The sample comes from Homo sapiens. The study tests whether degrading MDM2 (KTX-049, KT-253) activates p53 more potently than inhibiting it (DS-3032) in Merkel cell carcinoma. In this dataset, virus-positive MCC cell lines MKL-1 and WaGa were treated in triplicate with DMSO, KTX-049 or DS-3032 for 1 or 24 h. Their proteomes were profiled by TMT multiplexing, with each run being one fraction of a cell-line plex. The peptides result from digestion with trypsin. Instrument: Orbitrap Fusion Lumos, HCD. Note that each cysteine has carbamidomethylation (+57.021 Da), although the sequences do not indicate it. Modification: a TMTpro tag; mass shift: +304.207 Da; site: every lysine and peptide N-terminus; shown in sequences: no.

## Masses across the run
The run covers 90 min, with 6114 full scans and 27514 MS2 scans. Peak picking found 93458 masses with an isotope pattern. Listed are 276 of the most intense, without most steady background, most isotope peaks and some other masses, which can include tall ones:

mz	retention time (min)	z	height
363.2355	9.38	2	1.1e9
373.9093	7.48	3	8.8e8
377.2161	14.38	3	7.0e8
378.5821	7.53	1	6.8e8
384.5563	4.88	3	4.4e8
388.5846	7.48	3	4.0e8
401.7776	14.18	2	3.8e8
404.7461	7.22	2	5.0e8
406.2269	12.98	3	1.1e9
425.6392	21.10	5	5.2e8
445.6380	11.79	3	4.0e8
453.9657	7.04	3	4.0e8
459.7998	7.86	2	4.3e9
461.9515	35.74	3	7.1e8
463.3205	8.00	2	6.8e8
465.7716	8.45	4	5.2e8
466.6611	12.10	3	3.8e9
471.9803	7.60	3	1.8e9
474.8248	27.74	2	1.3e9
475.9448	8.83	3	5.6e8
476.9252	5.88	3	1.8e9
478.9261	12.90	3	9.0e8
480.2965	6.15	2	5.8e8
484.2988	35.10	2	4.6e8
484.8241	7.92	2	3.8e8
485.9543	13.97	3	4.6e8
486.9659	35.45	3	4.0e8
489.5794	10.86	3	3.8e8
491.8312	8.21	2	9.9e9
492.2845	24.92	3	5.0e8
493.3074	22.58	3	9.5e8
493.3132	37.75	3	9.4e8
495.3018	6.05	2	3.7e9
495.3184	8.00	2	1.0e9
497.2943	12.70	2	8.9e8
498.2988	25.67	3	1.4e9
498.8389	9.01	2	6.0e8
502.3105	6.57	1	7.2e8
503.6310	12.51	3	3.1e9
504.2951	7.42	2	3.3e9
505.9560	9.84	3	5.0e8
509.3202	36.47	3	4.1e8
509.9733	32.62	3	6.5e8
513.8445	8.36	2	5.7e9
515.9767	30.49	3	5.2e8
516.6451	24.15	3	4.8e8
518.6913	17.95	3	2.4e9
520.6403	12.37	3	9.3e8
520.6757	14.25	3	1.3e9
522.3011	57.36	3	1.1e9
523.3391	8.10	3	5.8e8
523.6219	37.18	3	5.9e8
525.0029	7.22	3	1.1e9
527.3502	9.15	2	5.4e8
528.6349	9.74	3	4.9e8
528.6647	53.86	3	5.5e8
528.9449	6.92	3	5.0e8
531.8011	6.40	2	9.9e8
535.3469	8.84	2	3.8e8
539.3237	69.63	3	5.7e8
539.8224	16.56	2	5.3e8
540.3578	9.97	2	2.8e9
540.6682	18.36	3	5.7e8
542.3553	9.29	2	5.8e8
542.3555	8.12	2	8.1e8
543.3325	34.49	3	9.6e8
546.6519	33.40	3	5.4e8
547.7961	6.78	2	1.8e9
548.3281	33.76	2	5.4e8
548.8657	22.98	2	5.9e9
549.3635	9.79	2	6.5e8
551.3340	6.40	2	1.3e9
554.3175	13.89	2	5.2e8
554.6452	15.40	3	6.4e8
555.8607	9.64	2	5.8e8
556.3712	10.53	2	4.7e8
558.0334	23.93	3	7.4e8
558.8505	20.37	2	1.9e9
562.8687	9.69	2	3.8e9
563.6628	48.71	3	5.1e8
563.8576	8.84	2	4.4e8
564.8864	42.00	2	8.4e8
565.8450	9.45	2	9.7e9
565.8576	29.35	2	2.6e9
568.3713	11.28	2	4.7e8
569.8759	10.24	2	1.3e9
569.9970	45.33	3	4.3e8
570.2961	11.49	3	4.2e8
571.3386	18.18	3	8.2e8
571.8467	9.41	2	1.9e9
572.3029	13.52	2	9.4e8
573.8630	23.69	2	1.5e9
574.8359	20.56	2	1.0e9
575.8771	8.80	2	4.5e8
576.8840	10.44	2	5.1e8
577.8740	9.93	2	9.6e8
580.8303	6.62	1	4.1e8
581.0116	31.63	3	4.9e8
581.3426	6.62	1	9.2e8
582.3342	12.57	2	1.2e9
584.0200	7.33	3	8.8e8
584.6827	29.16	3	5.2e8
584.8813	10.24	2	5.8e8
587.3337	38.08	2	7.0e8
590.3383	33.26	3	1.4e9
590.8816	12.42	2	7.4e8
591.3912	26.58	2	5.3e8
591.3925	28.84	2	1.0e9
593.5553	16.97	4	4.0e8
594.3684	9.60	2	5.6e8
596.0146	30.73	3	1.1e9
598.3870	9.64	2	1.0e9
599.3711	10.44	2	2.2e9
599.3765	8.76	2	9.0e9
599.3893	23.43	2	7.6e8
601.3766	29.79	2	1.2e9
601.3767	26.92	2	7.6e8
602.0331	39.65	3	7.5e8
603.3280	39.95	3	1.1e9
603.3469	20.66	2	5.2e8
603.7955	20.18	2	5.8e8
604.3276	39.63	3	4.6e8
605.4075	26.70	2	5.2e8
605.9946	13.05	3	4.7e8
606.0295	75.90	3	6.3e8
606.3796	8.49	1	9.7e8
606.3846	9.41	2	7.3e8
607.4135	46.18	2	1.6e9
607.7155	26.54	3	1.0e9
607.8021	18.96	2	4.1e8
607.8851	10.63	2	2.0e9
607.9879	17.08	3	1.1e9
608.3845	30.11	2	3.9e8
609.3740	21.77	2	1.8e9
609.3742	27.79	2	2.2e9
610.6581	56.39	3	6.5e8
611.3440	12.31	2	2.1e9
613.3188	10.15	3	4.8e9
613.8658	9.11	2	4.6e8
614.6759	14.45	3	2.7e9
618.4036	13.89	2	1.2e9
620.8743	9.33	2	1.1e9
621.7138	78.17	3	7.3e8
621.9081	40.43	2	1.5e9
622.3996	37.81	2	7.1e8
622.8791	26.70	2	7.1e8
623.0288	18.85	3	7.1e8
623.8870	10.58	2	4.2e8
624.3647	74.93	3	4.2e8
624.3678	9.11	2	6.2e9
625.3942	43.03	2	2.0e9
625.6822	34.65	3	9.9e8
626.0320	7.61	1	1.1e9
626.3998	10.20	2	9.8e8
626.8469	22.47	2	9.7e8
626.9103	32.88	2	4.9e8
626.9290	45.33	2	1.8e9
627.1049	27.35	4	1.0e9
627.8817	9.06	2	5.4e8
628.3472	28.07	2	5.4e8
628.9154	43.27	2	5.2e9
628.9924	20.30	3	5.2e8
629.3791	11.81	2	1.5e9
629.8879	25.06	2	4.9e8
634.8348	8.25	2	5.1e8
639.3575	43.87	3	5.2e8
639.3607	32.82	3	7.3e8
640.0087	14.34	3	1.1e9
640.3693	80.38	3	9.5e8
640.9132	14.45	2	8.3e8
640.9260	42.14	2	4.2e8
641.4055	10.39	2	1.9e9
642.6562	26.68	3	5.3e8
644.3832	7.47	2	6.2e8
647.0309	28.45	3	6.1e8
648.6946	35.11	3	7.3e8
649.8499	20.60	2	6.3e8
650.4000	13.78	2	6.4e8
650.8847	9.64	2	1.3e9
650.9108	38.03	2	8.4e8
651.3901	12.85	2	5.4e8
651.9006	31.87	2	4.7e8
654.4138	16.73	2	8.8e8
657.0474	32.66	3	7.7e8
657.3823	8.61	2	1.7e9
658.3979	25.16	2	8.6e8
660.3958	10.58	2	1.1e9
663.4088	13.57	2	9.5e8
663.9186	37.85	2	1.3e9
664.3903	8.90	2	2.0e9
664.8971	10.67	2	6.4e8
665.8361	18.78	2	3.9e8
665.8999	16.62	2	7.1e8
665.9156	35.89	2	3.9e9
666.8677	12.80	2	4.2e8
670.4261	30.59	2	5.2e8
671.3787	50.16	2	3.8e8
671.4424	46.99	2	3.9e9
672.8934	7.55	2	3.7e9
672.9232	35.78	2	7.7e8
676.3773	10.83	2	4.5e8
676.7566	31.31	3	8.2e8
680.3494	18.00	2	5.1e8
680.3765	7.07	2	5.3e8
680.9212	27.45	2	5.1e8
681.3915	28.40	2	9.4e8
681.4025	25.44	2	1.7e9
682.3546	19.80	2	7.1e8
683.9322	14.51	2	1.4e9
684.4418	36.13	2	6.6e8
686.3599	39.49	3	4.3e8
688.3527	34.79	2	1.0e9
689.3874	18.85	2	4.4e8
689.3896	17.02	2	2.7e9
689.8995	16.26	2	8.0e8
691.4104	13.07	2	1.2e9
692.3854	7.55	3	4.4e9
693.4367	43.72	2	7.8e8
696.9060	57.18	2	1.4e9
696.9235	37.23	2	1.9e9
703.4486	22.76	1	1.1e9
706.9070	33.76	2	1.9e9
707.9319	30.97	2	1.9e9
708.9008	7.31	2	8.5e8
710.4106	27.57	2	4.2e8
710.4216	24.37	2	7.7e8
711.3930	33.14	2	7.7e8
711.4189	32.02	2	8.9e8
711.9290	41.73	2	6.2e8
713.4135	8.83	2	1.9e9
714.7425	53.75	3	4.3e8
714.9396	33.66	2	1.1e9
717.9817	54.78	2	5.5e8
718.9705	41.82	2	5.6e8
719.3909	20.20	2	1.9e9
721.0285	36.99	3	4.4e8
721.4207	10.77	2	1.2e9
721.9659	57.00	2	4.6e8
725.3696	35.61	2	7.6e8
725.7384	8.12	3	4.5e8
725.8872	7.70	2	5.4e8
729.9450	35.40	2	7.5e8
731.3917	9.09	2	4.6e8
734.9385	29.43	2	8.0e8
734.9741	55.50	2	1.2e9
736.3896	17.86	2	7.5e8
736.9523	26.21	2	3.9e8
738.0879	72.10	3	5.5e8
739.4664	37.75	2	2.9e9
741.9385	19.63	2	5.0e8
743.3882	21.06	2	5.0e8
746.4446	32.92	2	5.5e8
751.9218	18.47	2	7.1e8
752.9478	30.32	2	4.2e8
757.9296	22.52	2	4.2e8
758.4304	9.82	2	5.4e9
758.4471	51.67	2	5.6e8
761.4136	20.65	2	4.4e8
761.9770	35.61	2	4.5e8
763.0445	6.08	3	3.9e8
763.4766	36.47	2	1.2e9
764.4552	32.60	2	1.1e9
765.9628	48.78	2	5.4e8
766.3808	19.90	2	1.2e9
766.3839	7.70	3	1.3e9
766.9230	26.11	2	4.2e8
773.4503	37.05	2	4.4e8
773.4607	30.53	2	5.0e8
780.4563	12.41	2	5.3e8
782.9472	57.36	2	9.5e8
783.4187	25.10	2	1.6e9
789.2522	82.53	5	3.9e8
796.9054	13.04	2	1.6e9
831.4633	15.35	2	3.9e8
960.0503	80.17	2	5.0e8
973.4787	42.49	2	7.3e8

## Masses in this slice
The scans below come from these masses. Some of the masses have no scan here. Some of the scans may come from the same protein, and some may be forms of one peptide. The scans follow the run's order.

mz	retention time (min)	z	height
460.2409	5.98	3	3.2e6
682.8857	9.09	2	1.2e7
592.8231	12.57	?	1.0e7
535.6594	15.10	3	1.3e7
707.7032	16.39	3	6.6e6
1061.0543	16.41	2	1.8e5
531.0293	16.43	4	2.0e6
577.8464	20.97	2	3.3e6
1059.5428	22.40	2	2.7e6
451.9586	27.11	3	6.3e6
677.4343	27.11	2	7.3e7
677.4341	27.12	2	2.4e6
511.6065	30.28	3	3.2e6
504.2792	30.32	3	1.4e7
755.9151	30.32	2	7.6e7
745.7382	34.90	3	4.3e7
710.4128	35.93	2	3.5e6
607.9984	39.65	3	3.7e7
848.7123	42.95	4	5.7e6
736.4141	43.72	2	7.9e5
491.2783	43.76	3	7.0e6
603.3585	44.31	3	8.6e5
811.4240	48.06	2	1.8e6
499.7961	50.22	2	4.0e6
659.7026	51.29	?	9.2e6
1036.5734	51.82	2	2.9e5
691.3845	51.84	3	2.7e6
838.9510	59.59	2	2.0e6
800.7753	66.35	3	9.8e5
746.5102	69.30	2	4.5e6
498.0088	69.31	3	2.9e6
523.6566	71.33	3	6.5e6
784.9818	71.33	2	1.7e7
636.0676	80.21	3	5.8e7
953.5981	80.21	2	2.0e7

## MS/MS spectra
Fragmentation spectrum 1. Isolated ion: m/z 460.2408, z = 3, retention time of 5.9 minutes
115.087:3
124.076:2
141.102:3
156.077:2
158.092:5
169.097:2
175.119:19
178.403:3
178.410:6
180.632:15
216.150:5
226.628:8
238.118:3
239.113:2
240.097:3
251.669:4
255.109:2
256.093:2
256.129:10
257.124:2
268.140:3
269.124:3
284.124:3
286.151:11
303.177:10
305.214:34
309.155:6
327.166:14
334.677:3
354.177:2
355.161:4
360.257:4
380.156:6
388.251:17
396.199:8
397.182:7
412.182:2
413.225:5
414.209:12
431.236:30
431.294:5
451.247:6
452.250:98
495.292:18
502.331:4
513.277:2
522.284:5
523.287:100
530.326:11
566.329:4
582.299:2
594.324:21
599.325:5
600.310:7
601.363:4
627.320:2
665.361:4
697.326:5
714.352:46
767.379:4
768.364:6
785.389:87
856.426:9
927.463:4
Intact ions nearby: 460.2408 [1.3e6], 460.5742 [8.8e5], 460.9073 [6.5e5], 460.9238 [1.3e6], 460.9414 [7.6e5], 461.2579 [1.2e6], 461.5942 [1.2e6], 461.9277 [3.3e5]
Best candidate: M[Oxidation]AAADS[Dehydrated]VQQR (moderate, 80%); else M[Oxidation]AAAD[Dehydrated]SVQQR (very weak, 10%)
Protein: Serine/arginine repetitive matrix protein 1 (SRRM1, Q8IYB3)
Annotation, assuming the first: 523.287 (b2+); 452.250 (b1+); 785.389 (y7+); 714.352 (y6+); 305.214 (whole tag); 431.236 (y3+); 594.324 (b3+); 175.119 (y1+); 495.292 (a2+); 414.209 (y3-NH3+); 286.151 (y2-NH3+); 530.326 (b3-CH4SO+); 303.177 (y2+); 856.426 (y8+); 768.364 (y7-NH3+); 413.225 (y3-H2O+); 158.092 (y1-NH3+); 599.325 (y5+); 697.326 (y6-NH3+); 665.361 (b4+); 566.329 (a3+); 767.379 (y7-H2O+); 601.363 (b4-CH4SO+); 355.161 (ADS[Dehydrated]V internal); 927.463 (y9+); 141.102 (S[Dehydrated]V-CO internal); 284.124 (DS[Dehydrated]V internal); 257.124 (QQ internal); 412.182 (DS[Dehydrated]VQ internal); 513.277 (y4-NH3+); 169.097 (S[Dehydrated]V internal); 582.299 (y5-NH3+); 256.093 (ADS[Dehydrated] internal)

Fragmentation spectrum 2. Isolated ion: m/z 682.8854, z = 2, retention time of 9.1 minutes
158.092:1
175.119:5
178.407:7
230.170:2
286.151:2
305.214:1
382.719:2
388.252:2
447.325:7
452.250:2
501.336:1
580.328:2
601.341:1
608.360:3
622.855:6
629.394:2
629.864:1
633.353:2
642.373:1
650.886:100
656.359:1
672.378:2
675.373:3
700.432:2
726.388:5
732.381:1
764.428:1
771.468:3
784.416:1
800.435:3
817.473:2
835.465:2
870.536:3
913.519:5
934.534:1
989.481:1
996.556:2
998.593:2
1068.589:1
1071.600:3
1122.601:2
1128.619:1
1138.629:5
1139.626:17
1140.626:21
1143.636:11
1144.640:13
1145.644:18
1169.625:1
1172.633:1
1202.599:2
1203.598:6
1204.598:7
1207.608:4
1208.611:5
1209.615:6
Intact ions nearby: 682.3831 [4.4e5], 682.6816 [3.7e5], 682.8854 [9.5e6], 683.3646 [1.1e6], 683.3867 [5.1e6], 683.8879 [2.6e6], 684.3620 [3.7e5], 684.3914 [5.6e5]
Best candidate: M[Oxidation]IQAAVQQR (strong, 90%)
Protein: Sedoheptulokinase (SHPK, Q9UHJ6)
Annotation: 650.886 (prec-CH4SO++); 913.519 (y8+); 175.119 (y1+); 870.536 (b6-CH4SO+); 771.468 (b5-CH4SO+); 800.435 (y7+); 672.378 (y6+); 835.465 (b5+); 452.250 (b1+); 286.151 (y2-NH3+); 700.432 (b4-CH4SO+); 629.394 (b3-CH4SO+); 998.593 (b7-CH4SO+); 305.214 (whole tag); 601.341 (y5+); 934.534 (b6+); 764.428 (b4+); 1172.633 (b8-H2O+); 501.336 (b2-CH4SO+); 158.092 (y1-NH3+)

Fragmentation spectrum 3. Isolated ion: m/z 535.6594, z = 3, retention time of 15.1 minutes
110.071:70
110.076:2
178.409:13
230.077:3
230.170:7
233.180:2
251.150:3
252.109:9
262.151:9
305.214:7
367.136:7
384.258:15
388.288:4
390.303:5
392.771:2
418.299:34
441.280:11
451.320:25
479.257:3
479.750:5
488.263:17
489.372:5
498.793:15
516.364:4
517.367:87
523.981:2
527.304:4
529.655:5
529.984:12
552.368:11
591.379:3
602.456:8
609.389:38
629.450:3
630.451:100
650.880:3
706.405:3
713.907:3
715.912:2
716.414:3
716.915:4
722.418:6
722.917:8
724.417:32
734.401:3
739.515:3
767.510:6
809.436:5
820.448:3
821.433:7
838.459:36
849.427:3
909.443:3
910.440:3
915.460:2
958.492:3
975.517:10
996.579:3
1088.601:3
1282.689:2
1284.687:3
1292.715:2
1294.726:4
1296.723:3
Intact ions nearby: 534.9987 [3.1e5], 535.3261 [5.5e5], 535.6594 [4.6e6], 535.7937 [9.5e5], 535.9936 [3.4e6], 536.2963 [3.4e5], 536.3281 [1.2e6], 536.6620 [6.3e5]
Best candidate: LVIHNDGTK (very strong, 99%)
Protein: Volume-regulated anion channel subunit LRRC8D (LRRC8D, Q7L1W4)
Annotation: 630.451 (b3+); 517.367 (b2+); 110.071 (H immonium); 609.389 (y3+); 838.459 (y5+); 418.299 (b1+); 724.417 (y4+); 451.320 (y1+); 488.263 (y6++); 384.258 (b4++); 498.793 (b6++); 529.984 (prec-NH3+++); 441.280 (b5++); 552.368 (y2+); 975.517 (y6+); 252.109 (HN internal); 602.456 (a3+); 305.214 (whole tag); 821.433 (y5-NH3+); 367.136 (HND internal); 767.510 (b4+); 529.655 (prec-H2O+++); 390.303 (a1+); 489.372 (a2+); 479.750 (y6-NH3++); 527.304 (b7++); 820.448 (y5-H2O+); 479.257 (y6-H2O++); 739.515 (a4+); 706.405 (y4-H2O+); 958.492 (y6-NH3+); 591.379 (y3-H2O+); 251.150 (IH internal); 1088.601 (y7+); 230.077 (ND internal); 996.579 (b6+)

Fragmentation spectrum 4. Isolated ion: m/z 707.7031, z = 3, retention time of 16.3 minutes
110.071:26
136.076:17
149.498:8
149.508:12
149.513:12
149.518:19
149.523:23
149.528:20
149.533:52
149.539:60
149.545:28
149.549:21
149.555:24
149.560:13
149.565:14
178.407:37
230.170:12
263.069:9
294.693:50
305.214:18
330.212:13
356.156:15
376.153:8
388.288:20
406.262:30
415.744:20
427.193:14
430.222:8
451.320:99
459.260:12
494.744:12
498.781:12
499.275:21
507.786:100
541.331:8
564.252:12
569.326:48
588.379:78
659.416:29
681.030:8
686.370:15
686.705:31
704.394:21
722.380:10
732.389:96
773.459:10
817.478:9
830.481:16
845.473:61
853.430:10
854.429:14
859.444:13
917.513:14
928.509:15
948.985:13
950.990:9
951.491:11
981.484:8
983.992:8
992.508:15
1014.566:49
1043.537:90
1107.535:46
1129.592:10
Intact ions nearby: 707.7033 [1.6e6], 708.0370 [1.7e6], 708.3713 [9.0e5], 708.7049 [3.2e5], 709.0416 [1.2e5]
Best candidate: TYYLM[Oxidation]DPSGNAHK (very strong, 99%)
Protein: 3-phosphoinositide-dependent protein kinase 1 (PDPK1, O15530)
Annotation: 507.786 (y7++); 451.320 (y1+); 732.389 (b3+); 1043.537 (b6-CH4SO+); 588.379 (y2+); 845.473 (b4+); 294.693 (y2++); 1014.566 (y7+); 569.326 (b2+); 1107.535 (b6+); 686.705 (prec-CH4SO+++ isotope); 406.262 (b1+); 659.416 (y3+); 110.071 (H immonium); 499.275 (y7-NH3++); 704.394 (a3+); 415.744 (y5++); 305.214 (whole tag); 136.076 (Y immonium); 830.481 (y5+); 686.370 (prec-CH4SO+++); 356.156 (PSGN internal); 928.509 (b5-CH4SO+); 992.508 (b5+); 917.513 (y6+); 427.193 (PSGNA internal); 330.212 (y3++); 459.260 (y6++); 498.781 (y7-H2O++); 564.252 (PSGNAH internal); 773.459 (y4+); 1129.592 (y8+); 263.069 (M[Oxidation]D internal); 817.478 (a4+); 541.331 (a2+); 376.153 (LM[Oxidation]D internal)

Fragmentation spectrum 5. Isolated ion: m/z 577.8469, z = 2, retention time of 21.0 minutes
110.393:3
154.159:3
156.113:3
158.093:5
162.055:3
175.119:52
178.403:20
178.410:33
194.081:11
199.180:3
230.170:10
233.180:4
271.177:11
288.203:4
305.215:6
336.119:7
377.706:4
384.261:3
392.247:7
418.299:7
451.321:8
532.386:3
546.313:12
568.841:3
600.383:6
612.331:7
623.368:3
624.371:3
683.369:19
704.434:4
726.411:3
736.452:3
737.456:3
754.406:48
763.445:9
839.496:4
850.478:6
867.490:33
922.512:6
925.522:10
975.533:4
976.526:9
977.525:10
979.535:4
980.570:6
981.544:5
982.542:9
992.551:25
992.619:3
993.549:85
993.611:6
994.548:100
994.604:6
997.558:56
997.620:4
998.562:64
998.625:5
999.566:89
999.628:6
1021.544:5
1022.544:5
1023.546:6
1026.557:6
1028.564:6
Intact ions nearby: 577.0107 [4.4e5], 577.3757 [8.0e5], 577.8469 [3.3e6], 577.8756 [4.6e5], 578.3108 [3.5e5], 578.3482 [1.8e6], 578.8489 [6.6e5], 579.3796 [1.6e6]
Best candidate: SYGAALLR (very strong, 99%)
Protein: Armadillo repeat-containing protein 5 (ARMC5, Q96C12)
Annotation: 175.119 (y1+); 754.406 (b5+); 867.490 (b6+); 683.369 (b4+); 271.177 (y2-NH3+); 763.445 (y7+); 612.331 (b3+); 392.247 (b1+); 305.215 (whole tag); 600.383 (y6+); 980.570 (b7+); 158.093 (y1-NH3+); 288.203 (y2+); 839.496 (a6+); 568.841 (prec-H2O++); 726.411 (a5+); 384.261 (y3-NH3+)

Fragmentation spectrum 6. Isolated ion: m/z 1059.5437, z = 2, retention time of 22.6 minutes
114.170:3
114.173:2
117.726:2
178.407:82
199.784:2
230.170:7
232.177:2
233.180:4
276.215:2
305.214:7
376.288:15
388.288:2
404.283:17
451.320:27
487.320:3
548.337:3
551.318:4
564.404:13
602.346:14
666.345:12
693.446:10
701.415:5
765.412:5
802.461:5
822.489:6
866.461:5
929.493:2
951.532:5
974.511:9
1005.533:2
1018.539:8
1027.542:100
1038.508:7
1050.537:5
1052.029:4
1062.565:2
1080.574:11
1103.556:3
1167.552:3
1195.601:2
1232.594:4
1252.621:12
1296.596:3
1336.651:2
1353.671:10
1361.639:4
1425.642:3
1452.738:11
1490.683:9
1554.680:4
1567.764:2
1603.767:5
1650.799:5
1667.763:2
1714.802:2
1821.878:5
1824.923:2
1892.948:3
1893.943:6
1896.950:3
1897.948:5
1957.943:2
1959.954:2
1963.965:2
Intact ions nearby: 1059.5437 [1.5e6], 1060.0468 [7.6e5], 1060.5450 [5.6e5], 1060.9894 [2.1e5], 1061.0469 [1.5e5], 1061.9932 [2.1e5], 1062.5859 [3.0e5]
Best candidate: VM[Oxidation]DVTGDEEEEIK (very strong, 99%)
Protein: TRAF2 and NCK-interacting protein kinase (TNIK, Q9UKE5)
Annotation: 1027.542 (prec-CH4SO++); 451.320 (y1+); 404.283 (b1+); 376.288 (a1+); 602.346 (b3-CH4SO+); 564.404 (y2+); 1252.621 (y8+); 666.345 (b3+); 1080.574 (y6+); 1452.738 (y10+); 1353.671 (y9+); 693.446 (y3+); 1490.683 (b11-CH4SO+); 974.511 (b7-CH4SO+); 305.214 (whole tag); 1038.508 (b7+); 822.489 (y4+); 765.412 (b4+); 1650.799 (y12-CH4SO+); 866.461 (b5+); 802.461 (b5-CH4SO+); 701.415 (b4-CH4SO+); 951.532 (y5+); 1050.537 (prec-H2O++); 1603.767 (b12-CH4SO+); 1361.639 (b10-CH4SO+); 1232.594 (b9-CH4SO+); 1554.680 (b11+); 551.318 (b2+); 1425.642 (b10+); 487.320 (b2-CH4SO+); 1296.596 (b9+); 1103.556 (b8-CH4SO+); 1167.552 (b8+); 1062.565 (y6-H2O+); 1667.763 (b12+); 1567.764 (y11+); 1714.802 (y12+); 1195.601 (y7+); 1336.651 (y9-NH3+)

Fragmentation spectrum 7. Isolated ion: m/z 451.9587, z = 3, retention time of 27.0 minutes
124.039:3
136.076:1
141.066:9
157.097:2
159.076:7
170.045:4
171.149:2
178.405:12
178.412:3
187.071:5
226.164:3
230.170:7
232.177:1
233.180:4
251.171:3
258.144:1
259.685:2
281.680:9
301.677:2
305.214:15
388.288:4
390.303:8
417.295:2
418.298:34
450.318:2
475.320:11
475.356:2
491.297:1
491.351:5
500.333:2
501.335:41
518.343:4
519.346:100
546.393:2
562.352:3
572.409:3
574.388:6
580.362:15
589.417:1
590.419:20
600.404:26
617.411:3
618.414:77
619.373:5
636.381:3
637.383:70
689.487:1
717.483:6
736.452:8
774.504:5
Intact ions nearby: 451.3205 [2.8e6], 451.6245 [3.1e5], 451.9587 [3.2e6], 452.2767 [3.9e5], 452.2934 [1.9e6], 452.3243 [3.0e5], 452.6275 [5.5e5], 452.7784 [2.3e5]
Best candidate: LTVVGEK (very strong, 99%)
Protein: Set1/Ash2 histone methyltransferase complex subunit ASH2 (ASH2L, Q9UBL3)
Annotation: 519.346 (b2+); 618.414 (b3+); 637.383 (y3+); 501.335 (b2-H2O+); 418.298 (b1+); 600.404 (b3-H2O+); 590.419 (a3+); 305.214 (whole tag); 580.362 (y2+); 281.680 (y2-H2O++); 736.452 (y4+); 390.303 (a1+); 159.076 (GE-CO internal); 717.483 (b4+); 619.373 (y3-H2O+); 491.351 (a2+); 187.071 (GE internal); 774.504 (b5+); 562.352 (y2-H2O+); 226.164 (y1++); 157.097 (VG internal); 689.487 (a4+)

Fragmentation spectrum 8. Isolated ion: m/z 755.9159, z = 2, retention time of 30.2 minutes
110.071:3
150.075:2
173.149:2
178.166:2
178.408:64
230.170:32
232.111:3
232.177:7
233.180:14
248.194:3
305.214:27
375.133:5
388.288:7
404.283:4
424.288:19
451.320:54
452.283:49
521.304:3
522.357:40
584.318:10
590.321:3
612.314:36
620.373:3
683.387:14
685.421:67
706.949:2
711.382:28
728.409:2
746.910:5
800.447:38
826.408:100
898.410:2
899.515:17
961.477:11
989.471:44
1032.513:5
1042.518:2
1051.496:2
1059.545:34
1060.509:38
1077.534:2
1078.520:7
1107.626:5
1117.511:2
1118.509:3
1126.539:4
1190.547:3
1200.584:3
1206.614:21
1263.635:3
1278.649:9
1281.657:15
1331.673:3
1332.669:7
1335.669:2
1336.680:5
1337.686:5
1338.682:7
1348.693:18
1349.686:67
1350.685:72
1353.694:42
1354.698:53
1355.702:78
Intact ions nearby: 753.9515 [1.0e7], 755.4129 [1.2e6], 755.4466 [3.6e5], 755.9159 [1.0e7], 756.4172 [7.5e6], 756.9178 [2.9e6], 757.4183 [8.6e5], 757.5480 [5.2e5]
Best candidate: FCVDYAK (very strong, 99%)
Protein: DNA ligase 3 (LIG3, P49916)
Annotation: 826.408 (b4+); 685.421 (y3+); 451.320 (y1+); 452.283 (b1+); 989.471 (b5+); 522.357 (y2+); 1060.509 (b6+); 800.447 (y4+); 612.314 (b2+); 1059.545 (y6+); 711.382 (b3+); 305.214 (whole tag); 424.288 (a1+); 899.515 (y5+); 683.387 (a3+); 961.477 (a5+); 584.318 (a2+); 1032.513 (a6+); 375.133 (CVD internal); 746.910 (prec-H2O++)

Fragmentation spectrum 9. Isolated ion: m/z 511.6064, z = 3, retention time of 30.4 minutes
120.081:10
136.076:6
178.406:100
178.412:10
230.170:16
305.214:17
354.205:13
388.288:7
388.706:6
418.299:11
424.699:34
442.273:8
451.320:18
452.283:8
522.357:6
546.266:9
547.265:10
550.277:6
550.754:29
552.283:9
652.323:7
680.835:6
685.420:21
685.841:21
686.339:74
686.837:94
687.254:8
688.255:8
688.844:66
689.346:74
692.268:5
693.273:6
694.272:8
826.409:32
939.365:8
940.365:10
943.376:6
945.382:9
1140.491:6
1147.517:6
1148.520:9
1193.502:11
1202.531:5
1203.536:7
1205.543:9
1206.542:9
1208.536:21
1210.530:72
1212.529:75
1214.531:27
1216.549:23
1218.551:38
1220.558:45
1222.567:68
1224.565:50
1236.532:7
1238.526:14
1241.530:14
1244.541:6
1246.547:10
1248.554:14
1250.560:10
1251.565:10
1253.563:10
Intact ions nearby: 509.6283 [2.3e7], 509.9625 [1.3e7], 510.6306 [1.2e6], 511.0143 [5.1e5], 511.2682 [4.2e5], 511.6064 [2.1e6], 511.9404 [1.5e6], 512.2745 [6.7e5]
Best candidate: FCVDYAK and a sodium ion in place of a proton (+21.982 Da), position not fixed by the fragments (weak, 40%)
Protein: DNA ligase 3 (LIG3, P49916), if the peptide is right
Annotation: 685.420 (y3+); 451.320 (y1+); 305.214 (whole tag); 120.081 (F immonium); 452.283 (b1+); 522.357 (y2+); 136.076 (Y immonium)

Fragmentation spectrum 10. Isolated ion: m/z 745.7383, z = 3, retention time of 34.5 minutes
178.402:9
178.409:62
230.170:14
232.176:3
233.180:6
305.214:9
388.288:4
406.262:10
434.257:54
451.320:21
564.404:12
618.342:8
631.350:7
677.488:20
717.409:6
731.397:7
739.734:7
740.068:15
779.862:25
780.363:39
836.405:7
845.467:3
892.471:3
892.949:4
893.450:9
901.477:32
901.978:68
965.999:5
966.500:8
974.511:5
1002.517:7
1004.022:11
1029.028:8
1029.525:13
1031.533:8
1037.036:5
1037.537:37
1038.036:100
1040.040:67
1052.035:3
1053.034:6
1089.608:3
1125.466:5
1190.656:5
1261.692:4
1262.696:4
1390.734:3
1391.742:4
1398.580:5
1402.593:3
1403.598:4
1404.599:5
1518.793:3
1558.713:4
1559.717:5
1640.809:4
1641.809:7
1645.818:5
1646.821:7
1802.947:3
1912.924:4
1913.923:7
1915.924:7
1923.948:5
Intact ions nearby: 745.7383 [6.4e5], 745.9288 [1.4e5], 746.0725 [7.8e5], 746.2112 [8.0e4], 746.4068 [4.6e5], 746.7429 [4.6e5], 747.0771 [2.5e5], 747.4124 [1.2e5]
Best candidate: EPSVQEATSTSDILK with a sodium ion in place of a proton (+21.982 Da); the site is not settled (strong, 90%)
Protein: Serine/arginine repetitive matrix protein 1 (SRRM1, Q8IYB3)
Annotation: 901.978 (y14++ isotope); 434.257 (b1+); 901.477 (y14++); 451.320 (y1+); 677.488 (y3+); 740.068 (prec-NH3+++); 564.404 (y2+); 406.262 (a1+); 305.214 (whole tag); 618.342 (b3+); 631.350 (y9++); 739.734 (prec-H2O+++); 717.409 (b4+); 1190.656 (y8+); 974.511 (b6+); 1559.717 (b12+ isotope); 1262.696 (y9+ isotope); 1558.713 (b12+); 1391.742 (y10+ isotope); 1261.692 (y9+); 1518.793 (y11+); 845.467 (b5+); 1390.734 (y10+); 1089.608 (y7+); 892.471 (y14-H2O++)

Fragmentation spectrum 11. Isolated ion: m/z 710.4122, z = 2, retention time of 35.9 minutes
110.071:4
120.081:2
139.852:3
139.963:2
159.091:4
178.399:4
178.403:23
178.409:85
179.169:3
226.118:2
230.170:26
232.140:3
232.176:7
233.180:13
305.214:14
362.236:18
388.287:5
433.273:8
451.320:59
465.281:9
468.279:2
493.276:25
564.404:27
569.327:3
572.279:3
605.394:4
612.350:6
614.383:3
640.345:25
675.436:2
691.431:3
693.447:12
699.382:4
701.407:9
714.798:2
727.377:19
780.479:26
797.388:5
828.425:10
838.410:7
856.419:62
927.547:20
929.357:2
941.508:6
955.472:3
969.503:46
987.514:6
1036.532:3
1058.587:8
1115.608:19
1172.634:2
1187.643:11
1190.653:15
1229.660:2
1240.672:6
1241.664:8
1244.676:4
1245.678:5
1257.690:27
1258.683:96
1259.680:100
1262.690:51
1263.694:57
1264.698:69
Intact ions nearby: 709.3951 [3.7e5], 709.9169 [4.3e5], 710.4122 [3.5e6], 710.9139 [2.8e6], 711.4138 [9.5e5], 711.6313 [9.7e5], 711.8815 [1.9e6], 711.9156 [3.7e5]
Best candidate: GMFSEIK (very strong, 99%)
Protein: DNA ligase 3 (LIG3, P49916)
Annotation: 856.419 (b5+); 451.320 (y1+); 969.503 (b6+); 564.404 (y2+); 780.479 (y4+); 493.276 (b2+); 640.345 (b3+); 927.547 (y5+); 727.377 (b4+); 362.236 (b1+); 305.214 (whole tag); 693.447 (y3+); 828.425 (a5+); 465.281 (a2+); 701.407 (prec-H2O++); 1058.587 (y6+); 838.410 (b5-H2O+); 941.508 (a6+); 612.350 (a3+); 699.382 (a4+); 675.436 (y3-H2O+); 120.081 (F immonium)

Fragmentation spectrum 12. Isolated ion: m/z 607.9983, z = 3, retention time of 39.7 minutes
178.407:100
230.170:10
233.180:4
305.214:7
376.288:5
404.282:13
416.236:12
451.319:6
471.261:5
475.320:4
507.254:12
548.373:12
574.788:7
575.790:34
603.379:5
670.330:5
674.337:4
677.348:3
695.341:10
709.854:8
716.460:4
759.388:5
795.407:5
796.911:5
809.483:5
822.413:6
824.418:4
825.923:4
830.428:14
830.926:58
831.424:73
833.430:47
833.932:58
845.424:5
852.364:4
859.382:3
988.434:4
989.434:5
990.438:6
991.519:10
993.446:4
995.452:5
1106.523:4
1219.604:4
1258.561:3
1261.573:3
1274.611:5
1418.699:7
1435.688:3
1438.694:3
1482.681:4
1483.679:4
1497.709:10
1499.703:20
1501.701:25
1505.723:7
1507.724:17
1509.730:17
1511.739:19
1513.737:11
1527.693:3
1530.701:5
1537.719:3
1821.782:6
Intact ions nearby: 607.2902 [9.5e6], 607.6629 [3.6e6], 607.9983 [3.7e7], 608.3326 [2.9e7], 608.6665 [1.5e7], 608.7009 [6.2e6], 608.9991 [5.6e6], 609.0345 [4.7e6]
Best candidate: VAQLCDFNPK, carrying a sodium ion in place of a proton (+21.982 Da) at an undetermined site (weak, 40%)
Protein: Clathrin light chain B (CLTB, P09497), if the peptide is right
Annotation: 404.282 (b1+); 548.373 (y2+); 709.854 (y9++); 1418.699 (y9+); 305.214 (whole tag); 451.319 (y1+); 1274.611 (b8+); 376.288 (a1+); 603.379 (b3+); 809.483 (y4+); 674.337 (y8++); 475.320 (b2+); 1106.523 (y6+); 716.460 (b4+); 1219.604 (y7+)

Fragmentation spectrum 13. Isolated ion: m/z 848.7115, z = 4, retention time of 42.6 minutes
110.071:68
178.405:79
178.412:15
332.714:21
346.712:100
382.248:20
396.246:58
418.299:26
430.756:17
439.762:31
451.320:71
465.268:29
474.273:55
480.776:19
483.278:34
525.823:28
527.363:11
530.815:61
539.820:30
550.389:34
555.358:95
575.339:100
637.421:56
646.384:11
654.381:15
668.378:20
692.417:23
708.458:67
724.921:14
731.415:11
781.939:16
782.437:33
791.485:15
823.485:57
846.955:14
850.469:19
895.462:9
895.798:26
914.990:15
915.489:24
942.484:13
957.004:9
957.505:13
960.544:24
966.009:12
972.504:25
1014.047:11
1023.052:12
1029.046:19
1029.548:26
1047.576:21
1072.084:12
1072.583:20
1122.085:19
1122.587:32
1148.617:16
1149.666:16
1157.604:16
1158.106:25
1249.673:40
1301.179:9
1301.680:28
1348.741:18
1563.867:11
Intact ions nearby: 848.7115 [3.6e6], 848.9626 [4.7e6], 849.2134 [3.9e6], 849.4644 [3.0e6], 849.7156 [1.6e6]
Best candidate: LHHVSSLAWLDEHTLVTTSHDASVK (very strong, 99%)
Protein: WD repeat-containing protein 1 (WDR1, O75083)
Annotation: 346.712 (b3++); 575.339 (b8++); 555.358 (b2+); 451.320 (y1+); 110.071 (H immonium); 708.458 (y4+); 530.815 (b7-H2O++); 396.246 (b4++); 823.485 (y5+); 637.421 (y3+); 474.273 (b6-H2O++); 1249.673 (y9+); 483.278 (b6++); 550.389 (y2+); 782.437 (b11++); 1122.587 (y17++ isotope); 439.762 (b5++); 539.820 (b7++); 418.299 (b1+); 895.798 (b21+++ isotope); 1029.548 (y16++ isotope); 1158.106 (y18++ isotope); 972.504 (y15++); 915.489 (b13++); 960.544 (y6+); 692.417 (b3+); 1047.576 (y7+); 1072.583 (b16++ isotope); 668.378 (b9++); 1122.085 (y17++); 480.776 (y6++); 850.469 (y13++); 1029.046 (y16++); 1348.741 (y10+); 430.756 (b5-H2O++); 1149.666 (b8+); 781.939 (y12++); 1157.604 (y18++); 1148.617 (y8+); 791.485 (b4+); 914.990 (y14++); 846.955 (b12++); 724.921 (b10++); 957.505 (b14-H2O++ isotope); 966.009 (b14++); 1072.084 (b16++); 527.363 (a2+); 1563.867 (b11+); 731.415 (y11++); 957.004 (b14-H2O++); 895.462 (b21+++); 1301.179 (y21++)

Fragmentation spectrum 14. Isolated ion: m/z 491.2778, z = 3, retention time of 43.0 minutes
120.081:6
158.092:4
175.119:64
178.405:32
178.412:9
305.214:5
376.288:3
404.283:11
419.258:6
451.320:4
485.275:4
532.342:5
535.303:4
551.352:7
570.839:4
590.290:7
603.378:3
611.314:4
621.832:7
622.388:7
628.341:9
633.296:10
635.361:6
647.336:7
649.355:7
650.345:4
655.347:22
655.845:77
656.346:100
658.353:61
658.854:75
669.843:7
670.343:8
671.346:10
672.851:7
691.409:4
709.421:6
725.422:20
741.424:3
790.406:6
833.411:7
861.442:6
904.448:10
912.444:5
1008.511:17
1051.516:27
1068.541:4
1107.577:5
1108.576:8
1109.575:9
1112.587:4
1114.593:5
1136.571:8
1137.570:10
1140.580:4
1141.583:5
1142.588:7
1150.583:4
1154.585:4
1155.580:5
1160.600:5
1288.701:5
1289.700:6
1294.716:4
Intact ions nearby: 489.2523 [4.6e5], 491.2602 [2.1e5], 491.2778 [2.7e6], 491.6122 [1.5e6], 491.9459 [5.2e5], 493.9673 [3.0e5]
Best candidate: VFASLPQVER and a sodium ion in place of a proton (+21.982 Da), position not fixed by the fragments (strong, 90%)
Protein: WD repeat-containing protein 1 (WDR1, O75083)
Annotation: 175.119 (y1+); 1051.516 (y9-NH3+); 404.283 (b1+); 904.448 (y8-NH3+); 633.296 (y5-NH3+); 833.411 (y7-NH3+); 551.352 (b2+); 622.388 (b3+); 120.081 (F immonium); 709.421 (b4+); 305.214 (whole tag); 158.092 (y1-NH3+); 485.275 (prec-H2O+++); 691.409 (b4-H2O+); 1068.541 (y9+); 376.288 (a1+)

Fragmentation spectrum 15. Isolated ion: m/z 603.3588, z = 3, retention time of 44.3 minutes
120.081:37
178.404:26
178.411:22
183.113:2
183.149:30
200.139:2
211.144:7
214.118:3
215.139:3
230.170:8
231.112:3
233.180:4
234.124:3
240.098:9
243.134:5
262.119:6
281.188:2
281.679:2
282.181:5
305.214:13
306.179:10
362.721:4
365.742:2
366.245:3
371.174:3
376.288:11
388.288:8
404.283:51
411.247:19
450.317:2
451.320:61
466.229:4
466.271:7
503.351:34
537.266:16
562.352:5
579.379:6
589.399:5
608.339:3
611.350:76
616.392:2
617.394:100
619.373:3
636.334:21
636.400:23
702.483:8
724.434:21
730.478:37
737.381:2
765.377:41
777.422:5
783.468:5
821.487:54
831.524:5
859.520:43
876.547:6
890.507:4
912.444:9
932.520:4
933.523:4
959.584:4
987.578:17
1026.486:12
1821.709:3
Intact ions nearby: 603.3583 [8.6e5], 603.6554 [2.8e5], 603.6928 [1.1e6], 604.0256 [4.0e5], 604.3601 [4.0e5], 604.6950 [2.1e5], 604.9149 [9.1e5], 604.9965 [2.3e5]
Best candidate: VVNLEQPLCK (very strong, 99%)
Protein: Inactive tyrosine-protein kinase PEAK1 (PEAK1, Q9H792)
Annotation: 617.394 (b3+); 611.350 (y2+); 451.320 (y1+); 821.487 (y4+); 404.283 (b1+); 859.520 (b5+); 730.478 (b4+); 503.351 (b2+); 183.149 (PL-CO internal); 724.434 (y3+); 411.247 (y4++); 987.578 (b6+); 305.214 (whole tag); 376.288 (a1+); 306.179 (y2++); 702.483 (a4+); 211.144 (PL internal); 243.134 (LE internal); 589.399 (a3+); 831.524 (a5+); 362.721 (y3++); 933.523 (y5-NH3+ isotope); 959.584 (a6+); 932.520 (y5-NH3+); 371.174 (PLC internal); 214.118 (VN internal); 215.139 (LE-CO internal)

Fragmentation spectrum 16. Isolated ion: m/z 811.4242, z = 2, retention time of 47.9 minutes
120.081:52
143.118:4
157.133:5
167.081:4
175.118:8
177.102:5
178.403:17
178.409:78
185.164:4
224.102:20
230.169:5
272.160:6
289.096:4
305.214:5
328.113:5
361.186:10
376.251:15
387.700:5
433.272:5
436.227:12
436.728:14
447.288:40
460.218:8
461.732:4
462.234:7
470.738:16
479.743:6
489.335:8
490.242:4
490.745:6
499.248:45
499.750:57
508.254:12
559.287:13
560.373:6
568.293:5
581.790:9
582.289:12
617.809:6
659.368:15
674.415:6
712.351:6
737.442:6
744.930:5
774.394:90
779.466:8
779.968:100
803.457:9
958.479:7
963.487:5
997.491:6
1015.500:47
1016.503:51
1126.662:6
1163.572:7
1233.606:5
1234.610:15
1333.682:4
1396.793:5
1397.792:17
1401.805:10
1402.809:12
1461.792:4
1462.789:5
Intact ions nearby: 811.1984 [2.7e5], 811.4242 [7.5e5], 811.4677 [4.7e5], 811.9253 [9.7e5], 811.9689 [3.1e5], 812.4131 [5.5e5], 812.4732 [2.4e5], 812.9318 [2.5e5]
Best candidate: AAPDDPSGFAVLAS (very strong, 99%)
Protein: Sedoheptulokinase (SHPK, Q9UHJ6)
Annotation: 774.394 (b5+); 120.081 (F immonium); 1016.503 (b8+ isotope); 1015.500 (b8+); 447.288 (b2+); 659.368 (b4+); 376.251 (b1+); 559.287 (PSGFAV internal); 460.218 (PSGFA internal); 958.479 (b7+); 272.160 (y3-H2O+); 997.491 (b8-H2O+); 305.214 (whole tag); 328.113 (PDD internal); 1233.606 (b10+)

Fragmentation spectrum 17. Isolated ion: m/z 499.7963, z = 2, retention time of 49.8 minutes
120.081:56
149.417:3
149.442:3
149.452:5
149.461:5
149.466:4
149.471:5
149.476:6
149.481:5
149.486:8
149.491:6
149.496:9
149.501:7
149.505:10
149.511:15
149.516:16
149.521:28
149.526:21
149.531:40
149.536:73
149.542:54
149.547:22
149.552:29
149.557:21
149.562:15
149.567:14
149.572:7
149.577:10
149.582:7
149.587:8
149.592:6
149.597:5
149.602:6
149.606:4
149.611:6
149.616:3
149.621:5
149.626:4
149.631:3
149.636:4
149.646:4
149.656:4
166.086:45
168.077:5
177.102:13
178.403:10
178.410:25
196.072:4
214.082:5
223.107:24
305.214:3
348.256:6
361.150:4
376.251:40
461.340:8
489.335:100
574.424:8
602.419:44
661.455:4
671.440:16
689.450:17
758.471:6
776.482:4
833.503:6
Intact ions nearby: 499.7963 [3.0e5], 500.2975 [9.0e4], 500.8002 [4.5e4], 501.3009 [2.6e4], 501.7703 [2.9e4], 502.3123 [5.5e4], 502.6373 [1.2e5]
Best candidate: ALLSGSF (weak, 50%); else ALLSSGF (weak, 45%)
Protein: Armadillo repeat-containing protein 5 (ARMC5, Q96C12), if the peptide is right
Annotation, assuming the first: 489.335 (b2+); 120.081 (F immonium); 166.086 (y1+); 602.419 (b3+); 376.251 (b1+); 689.450 (b4+); 671.440 (b4-H2O+); 461.340 (a2+); 574.424 (a3+); 348.256 (a1+); 833.503 (b6+); 661.455 (a4+); 305.214 (whole tag)

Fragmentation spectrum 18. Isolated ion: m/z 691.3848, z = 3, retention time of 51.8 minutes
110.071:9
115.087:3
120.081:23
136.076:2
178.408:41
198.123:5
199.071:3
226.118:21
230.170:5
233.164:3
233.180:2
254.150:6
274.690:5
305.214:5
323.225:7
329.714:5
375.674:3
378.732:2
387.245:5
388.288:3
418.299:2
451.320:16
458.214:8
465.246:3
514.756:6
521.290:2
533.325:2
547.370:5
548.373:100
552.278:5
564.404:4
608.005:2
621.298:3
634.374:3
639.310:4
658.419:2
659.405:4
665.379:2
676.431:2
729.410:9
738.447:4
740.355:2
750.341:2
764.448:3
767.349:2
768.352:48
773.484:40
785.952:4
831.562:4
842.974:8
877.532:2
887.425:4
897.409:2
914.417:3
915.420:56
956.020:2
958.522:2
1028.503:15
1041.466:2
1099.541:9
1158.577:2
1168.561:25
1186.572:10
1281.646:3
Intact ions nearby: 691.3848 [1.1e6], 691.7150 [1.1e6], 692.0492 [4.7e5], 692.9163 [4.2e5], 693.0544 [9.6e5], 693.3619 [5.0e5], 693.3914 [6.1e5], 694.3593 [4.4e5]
Best candidate: CSSEFLASLPQPK (very strong, 99%)
Protein: Sedoheptulokinase (SHPK, Q9UHJ6)
Annotation: 548.373 (y2+); 915.420 (b5+); 768.352 (b4+); 773.484 (y4+); 1168.561 (b8-H2O+); 120.081 (F immonium); 226.118 (PQ internal); 451.320 (y1+); 1028.503 (b6+); 1186.572 (b8+); 1099.541 (b7+); 387.245 (y4++); 198.123 (PQ-CO internal); 305.214 (whole tag); 274.690 (y2++); 552.278 (b2+); 659.405 (y3-NH3+); 639.310 (b3+); 887.425 (a5+); 465.246 (b1+); 1281.646 (b9-H2O+); 621.298 (b3-H2O+); 897.409 (b5-H2O+); 378.732 (y4-NH3++); 1158.577 (a8+); 740.355 (a4+); 676.431 (y3+); 658.419 (y3-H2O+); 750.341 (b4-H2O+)

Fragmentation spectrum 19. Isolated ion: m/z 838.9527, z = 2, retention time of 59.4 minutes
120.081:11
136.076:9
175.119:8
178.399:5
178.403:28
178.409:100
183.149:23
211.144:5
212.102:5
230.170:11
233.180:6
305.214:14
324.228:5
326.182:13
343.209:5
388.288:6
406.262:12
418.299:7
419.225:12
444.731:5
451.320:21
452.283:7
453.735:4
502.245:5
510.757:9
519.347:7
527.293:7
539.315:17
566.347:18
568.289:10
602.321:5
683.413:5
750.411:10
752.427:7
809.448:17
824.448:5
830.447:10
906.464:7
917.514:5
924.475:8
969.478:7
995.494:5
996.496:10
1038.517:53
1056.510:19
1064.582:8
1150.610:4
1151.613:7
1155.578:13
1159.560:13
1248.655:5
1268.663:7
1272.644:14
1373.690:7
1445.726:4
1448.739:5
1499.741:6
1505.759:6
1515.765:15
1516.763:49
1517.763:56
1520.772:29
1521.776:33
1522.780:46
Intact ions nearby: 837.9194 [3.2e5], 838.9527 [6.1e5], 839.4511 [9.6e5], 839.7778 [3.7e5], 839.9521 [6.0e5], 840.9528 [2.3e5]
Best candidate: TLYSFFSPSPAR (strong, 90%)
Protein: Uracil-DNA glycosylase (UNG, P13051)
Annotation: 305.214 (whole tag); 326.182 (y3-NH3+); 406.262 (b1+); 120.081 (F immonium); 830.447 (prec-NH3++); 136.076 (Y immonium); 175.119 (y1+); 527.293 (y5+); 519.347 (b2+); 343.209 (y3+); 995.494 (y9+); 1150.610 (b7+)
Likely also present: FSPNSSNPIIVSCGWDK (3+, m/z 839.45): 451.320 (y1+); 539.315 (b2+); 566.347 (y2+); 750.411 (b4+); 752.427 (y3+); 809.448 (y4+); 924.475 (b6+); 969.478 (y5+); 1038.517 (b7+); 1056.510 (y6+); 1155.578 (y7+); 1248.655 (b9+); 1268.663 (y8+)

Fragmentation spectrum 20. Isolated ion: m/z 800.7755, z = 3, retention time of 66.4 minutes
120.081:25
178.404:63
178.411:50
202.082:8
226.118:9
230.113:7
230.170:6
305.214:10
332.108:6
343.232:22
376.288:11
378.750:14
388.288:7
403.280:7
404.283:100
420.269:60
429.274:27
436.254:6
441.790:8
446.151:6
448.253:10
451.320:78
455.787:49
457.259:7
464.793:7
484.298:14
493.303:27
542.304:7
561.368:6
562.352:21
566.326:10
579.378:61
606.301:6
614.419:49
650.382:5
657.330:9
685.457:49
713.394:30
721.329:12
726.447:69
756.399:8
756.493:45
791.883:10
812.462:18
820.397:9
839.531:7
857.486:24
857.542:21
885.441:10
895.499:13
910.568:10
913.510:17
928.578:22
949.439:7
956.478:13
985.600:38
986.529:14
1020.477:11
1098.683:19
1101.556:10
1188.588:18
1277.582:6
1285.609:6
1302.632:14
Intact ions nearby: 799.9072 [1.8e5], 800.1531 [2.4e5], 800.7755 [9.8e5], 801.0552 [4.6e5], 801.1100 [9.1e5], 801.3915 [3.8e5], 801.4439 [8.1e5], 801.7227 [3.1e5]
Best candidate: VPLAATAGLNSDEMFQK (very strong, 99%)
Protein: Microtubule-actin cross-linking factor 1, isoforms 6/7 (MACF1, O94854)
Annotation: 404.283 (b1+); 451.320 (y1+); 726.447 (y3+); 579.378 (y2+); 614.419 (b3+); 685.457 (b4+); 756.493 (b5+); 985.600 (b8+); 120.081 (F immonium); 857.486 (y4+); 928.578 (b7+); 562.352 (y2-NH3+); 857.542 (b6+); 1098.683 (b9+); 1188.588 (y7+); 1302.632 (y8+); 986.529 (y5+); 376.288 (a1+); 1101.556 (y6+); 910.568 (b7-H2O+); 885.441 (y14-NH3++); 305.214 (whole tag); 202.082 (NS internal); 839.531 (b6-H2O+); 230.113 (TAG internal); 446.151 (NSDE internal); 1285.609 (y8-NH3+); 332.108 (SDE internal); 561.368 (y2-H2O+)

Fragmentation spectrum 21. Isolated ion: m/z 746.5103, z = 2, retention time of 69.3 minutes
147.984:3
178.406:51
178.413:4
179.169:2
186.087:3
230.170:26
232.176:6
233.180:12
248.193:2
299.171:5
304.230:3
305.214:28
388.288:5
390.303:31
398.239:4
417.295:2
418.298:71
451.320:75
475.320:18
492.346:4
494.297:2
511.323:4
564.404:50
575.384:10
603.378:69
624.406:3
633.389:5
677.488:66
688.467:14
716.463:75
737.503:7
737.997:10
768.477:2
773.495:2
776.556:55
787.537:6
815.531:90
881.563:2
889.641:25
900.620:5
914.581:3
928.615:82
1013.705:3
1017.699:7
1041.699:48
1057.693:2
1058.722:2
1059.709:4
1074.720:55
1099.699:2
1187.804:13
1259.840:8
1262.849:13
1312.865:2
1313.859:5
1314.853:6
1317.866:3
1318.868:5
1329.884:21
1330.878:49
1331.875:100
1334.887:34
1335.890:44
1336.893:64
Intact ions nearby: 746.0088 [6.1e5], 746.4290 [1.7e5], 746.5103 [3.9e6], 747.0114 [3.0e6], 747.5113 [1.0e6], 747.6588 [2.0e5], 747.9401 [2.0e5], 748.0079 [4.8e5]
Best candidate: IGQIVLLK (very strong, 99%)
Protein: WD repeat-containing protein 1 (WDR1, O75083)
Annotation: 815.531 (b5+); 928.615 (b6+); 716.463 (b4+); 451.320 (y1+); 418.298 (b1+); 603.378 (b3+); 677.488 (y3+); 776.556 (y4+); 1074.720 (y7+); 564.404 (y2+); 1041.699 (b7+); 390.303 (a1+); 305.214 (whole tag); 889.641 (y5+); 475.320 (b2+); 688.467 (a4+); 575.384 (a3+); 737.997 (prec-NH3++); 737.503 (prec-H2O++); 1017.699 (y6+); 787.537 (a5+); 299.171 (GQI internal); 900.620 (a6+); 398.239 (GQIV internal); 1013.705 (a7+); 186.087 (GQ internal); 1057.693 (y7-NH3+)

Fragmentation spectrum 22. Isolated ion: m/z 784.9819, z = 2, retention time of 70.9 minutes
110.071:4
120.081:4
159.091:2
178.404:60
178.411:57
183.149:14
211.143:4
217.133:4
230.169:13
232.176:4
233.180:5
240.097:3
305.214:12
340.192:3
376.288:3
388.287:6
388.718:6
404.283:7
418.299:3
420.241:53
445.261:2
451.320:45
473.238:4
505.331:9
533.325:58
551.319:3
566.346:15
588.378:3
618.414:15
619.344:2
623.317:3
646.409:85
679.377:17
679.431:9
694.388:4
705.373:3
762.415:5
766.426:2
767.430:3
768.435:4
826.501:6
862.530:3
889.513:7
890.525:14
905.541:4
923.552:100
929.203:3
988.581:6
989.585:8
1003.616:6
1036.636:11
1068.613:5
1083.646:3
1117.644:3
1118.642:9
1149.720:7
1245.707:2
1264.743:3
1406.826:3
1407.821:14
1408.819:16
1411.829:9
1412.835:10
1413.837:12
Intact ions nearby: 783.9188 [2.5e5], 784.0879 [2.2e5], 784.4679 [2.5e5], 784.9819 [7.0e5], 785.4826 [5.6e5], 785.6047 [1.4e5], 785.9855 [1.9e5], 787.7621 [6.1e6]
Best candidate: DIIPFIDK (very strong, 99%)
Protein: Set1/Ash2 histone methyltransferase complex subunit ASH2 (ASH2L, Q9UBL3)
Annotation: 923.552 (y5+); 646.409 (b3+); 533.325 (b2+); 420.241 (b1+); 451.320 (y1+); 618.414 (a3+); 566.346 (y2+); 890.525 (b5+); 183.149 (IP-CO internal); 305.214 (whole tag); 1036.636 (y6+); 679.431 (y3+); 1118.642 (b7+); 505.331 (a2+); 1149.720 (y7+); 1003.616 (b6+); 826.501 (y4+); 211.143 (IP internal); 473.238 (PFID internal); 905.541 (y5-H2O+); 120.081 (F immonium); 862.530 (a5+)

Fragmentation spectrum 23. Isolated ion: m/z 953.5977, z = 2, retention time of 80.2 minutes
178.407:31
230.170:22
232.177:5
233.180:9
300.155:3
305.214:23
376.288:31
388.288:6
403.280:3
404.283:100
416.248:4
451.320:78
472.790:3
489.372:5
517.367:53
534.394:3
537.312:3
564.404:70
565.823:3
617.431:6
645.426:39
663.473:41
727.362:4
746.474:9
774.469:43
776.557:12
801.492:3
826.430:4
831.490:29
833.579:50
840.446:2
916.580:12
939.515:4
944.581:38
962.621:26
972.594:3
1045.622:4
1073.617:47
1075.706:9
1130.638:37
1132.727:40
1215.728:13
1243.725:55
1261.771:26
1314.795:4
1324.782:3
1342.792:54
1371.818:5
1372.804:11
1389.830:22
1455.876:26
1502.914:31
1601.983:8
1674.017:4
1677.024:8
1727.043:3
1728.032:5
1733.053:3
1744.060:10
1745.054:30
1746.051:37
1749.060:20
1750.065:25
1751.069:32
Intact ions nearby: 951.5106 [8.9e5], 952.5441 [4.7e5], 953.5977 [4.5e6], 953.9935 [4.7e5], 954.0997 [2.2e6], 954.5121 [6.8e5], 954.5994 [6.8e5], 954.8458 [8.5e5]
Best candidate: VIQEGLEGLVLK (very strong, 99%)
Protein: DNA ligase 3 (LIG3, P49916)
Annotation: 404.283 (b1+); 451.320 (y1+); 564.404 (y2+); 1243.725 (b9+); 1342.792 (b10+); 517.367 (b2+); 833.579 (y5+); 1073.617 (b7+); 774.469 (b4+); 663.473 (y3+); 1132.727 (y8+); 645.426 (b3+); 944.581 (b6+); 1130.638 (b8+); 1502.914 (y11+); 376.288 (a1+); 831.490 (b5+); 962.621 (y6+); 1261.771 (y9+); 1455.876 (b11+); 305.214 (whole tag); 1389.830 (y10+); 1215.728 (a9+); 916.580 (a6+); 776.557 (y4+); 1372.804 (y10-NH3+); 1075.706 (y7+); 746.474 (a4+); 617.431 (a3+); 489.372 (a2+); 1371.818 (y10-H2O+); 1045.622 (a7+); 1314.795 (a10+); 1324.782 (b10-H2O+); 300.155 (EGL internal)

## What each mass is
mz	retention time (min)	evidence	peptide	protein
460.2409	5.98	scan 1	M[Oxidation]AAADS[Dehydrated]VQQR (site uncertain)	SRRM1
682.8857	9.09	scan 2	M[Oxidation]IQAAVQQR	SHPK
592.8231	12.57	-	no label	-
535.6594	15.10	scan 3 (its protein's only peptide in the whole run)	LVIHNDGTK	LRRC8D (rests on one peptide)
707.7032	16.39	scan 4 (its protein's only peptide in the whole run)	TYYLM[Oxidation]DPSGNAHK	PDPK1 (rests on one peptide)
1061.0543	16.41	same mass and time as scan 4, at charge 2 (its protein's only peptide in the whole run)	TYYLM[Oxidation]DPSGNAHK	PDPK1 (rests on one peptide)
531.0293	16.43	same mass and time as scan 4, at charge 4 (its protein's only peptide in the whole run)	TYYLM[Oxidation]DPSGNAHK	PDPK1 (rests on one peptide)
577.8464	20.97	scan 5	SYGAALLR	ARMC5
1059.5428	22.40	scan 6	VM[Oxidation]DVTGDEEEEIK	TNIK
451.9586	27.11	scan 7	LTVVGEK	ASH2L
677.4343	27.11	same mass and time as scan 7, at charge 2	LTVVGEK	ASH2L
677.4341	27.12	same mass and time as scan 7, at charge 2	LTVVGEK	ASH2L
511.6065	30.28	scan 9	FCVDYAK with a sodium ion in place of a proton (+21.982 Da); the site is not settled (only a guess)	LIG3, if the peptide is right
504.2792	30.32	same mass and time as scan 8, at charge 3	FCVDYAK	LIG3
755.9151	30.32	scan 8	FCVDYAK	LIG3
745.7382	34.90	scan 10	EPSVQEATSTSDILK plus a sodium ion in place of a proton (+21.982 Da), site not determined	SRRM1
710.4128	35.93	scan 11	GMFSEIK	LIG3
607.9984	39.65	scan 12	VAQLCDFNPK plus a sodium ion in place of a proton (+21.982 Da), site not determined (only a guess)	CLTB, if the peptide is right
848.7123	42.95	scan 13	LHHVSSLAWLDEHTLVTTSHDASVK	WDR1
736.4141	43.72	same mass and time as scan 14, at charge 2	VFASLPQVER plus a sodium ion in place of a proton (+21.982 Da), site not determined	WDR1
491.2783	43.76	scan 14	VFASLPQVER + a sodium ion in place of a proton (+21.982 Da) (site open)	WDR1
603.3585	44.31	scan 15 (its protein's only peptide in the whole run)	VVNLEQPLCK	PEAK1 (rests on one peptide)
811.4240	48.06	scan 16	AAPDDPSGFAVLAS	SHPK
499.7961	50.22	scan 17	ALLSGSF (only a guess)	ARMC5, if the peptide is right
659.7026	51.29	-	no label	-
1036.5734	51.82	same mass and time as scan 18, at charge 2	CSSEFLASLPQPK	SHPK
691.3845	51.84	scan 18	CSSEFLASLPQPK	SHPK
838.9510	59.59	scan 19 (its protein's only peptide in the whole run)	TLYSFFSPSPAR	UNG (rests on one peptide)
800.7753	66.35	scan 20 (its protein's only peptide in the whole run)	VPLAATAGLNSDEMFQK	MACF1 (rests on one peptide)
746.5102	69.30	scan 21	IGQIVLLK	WDR1
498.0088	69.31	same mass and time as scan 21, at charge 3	IGQIVLLK	WDR1
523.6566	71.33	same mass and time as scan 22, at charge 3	DIIPFIDK	ASH2L
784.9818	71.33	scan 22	DIIPFIDK	ASH2L
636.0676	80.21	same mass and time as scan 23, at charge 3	VIQEGLEGLVLK	LIG3
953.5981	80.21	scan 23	VIQEGLEGLVLK	LIG3

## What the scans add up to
- Scans 1 and 10: 2 peptides of Serine/arginine repetitive matrix protein 1 (SRRM1, Q8IYB3). These scans cover residues 232-246 and 473-482 of its 904 residues.
- Scans 2, 16 and 18: 3 peptides of Sedoheptulokinase (SHPK, Q9UHJ6). These scans cover residues 24-37, 132-144 and 354-362 of its 478 residues.
- Scans 7 and 22: 2 peptides of Set1/Ash2 histone methyltransferase complex subunit ASH2 (ASH2L, Q9UBL3). These scans cover residues 196-203 and 399-405 of its 628 residues.
- Scans 8, 11 and 23: 3 peptides of DNA ligase 3 (LIG3, P49916). These scans cover residues 93-99, 502-508 and 649-660 of its 1009 residues. Scan 9 may belong here too.
- Scans 13, 14 and 21: 3 peptides of WD repeat-containing protein 1 (WDR1, O75083). These scans cover residues 8-17, 426-433 and 576-600 of its 606 residues.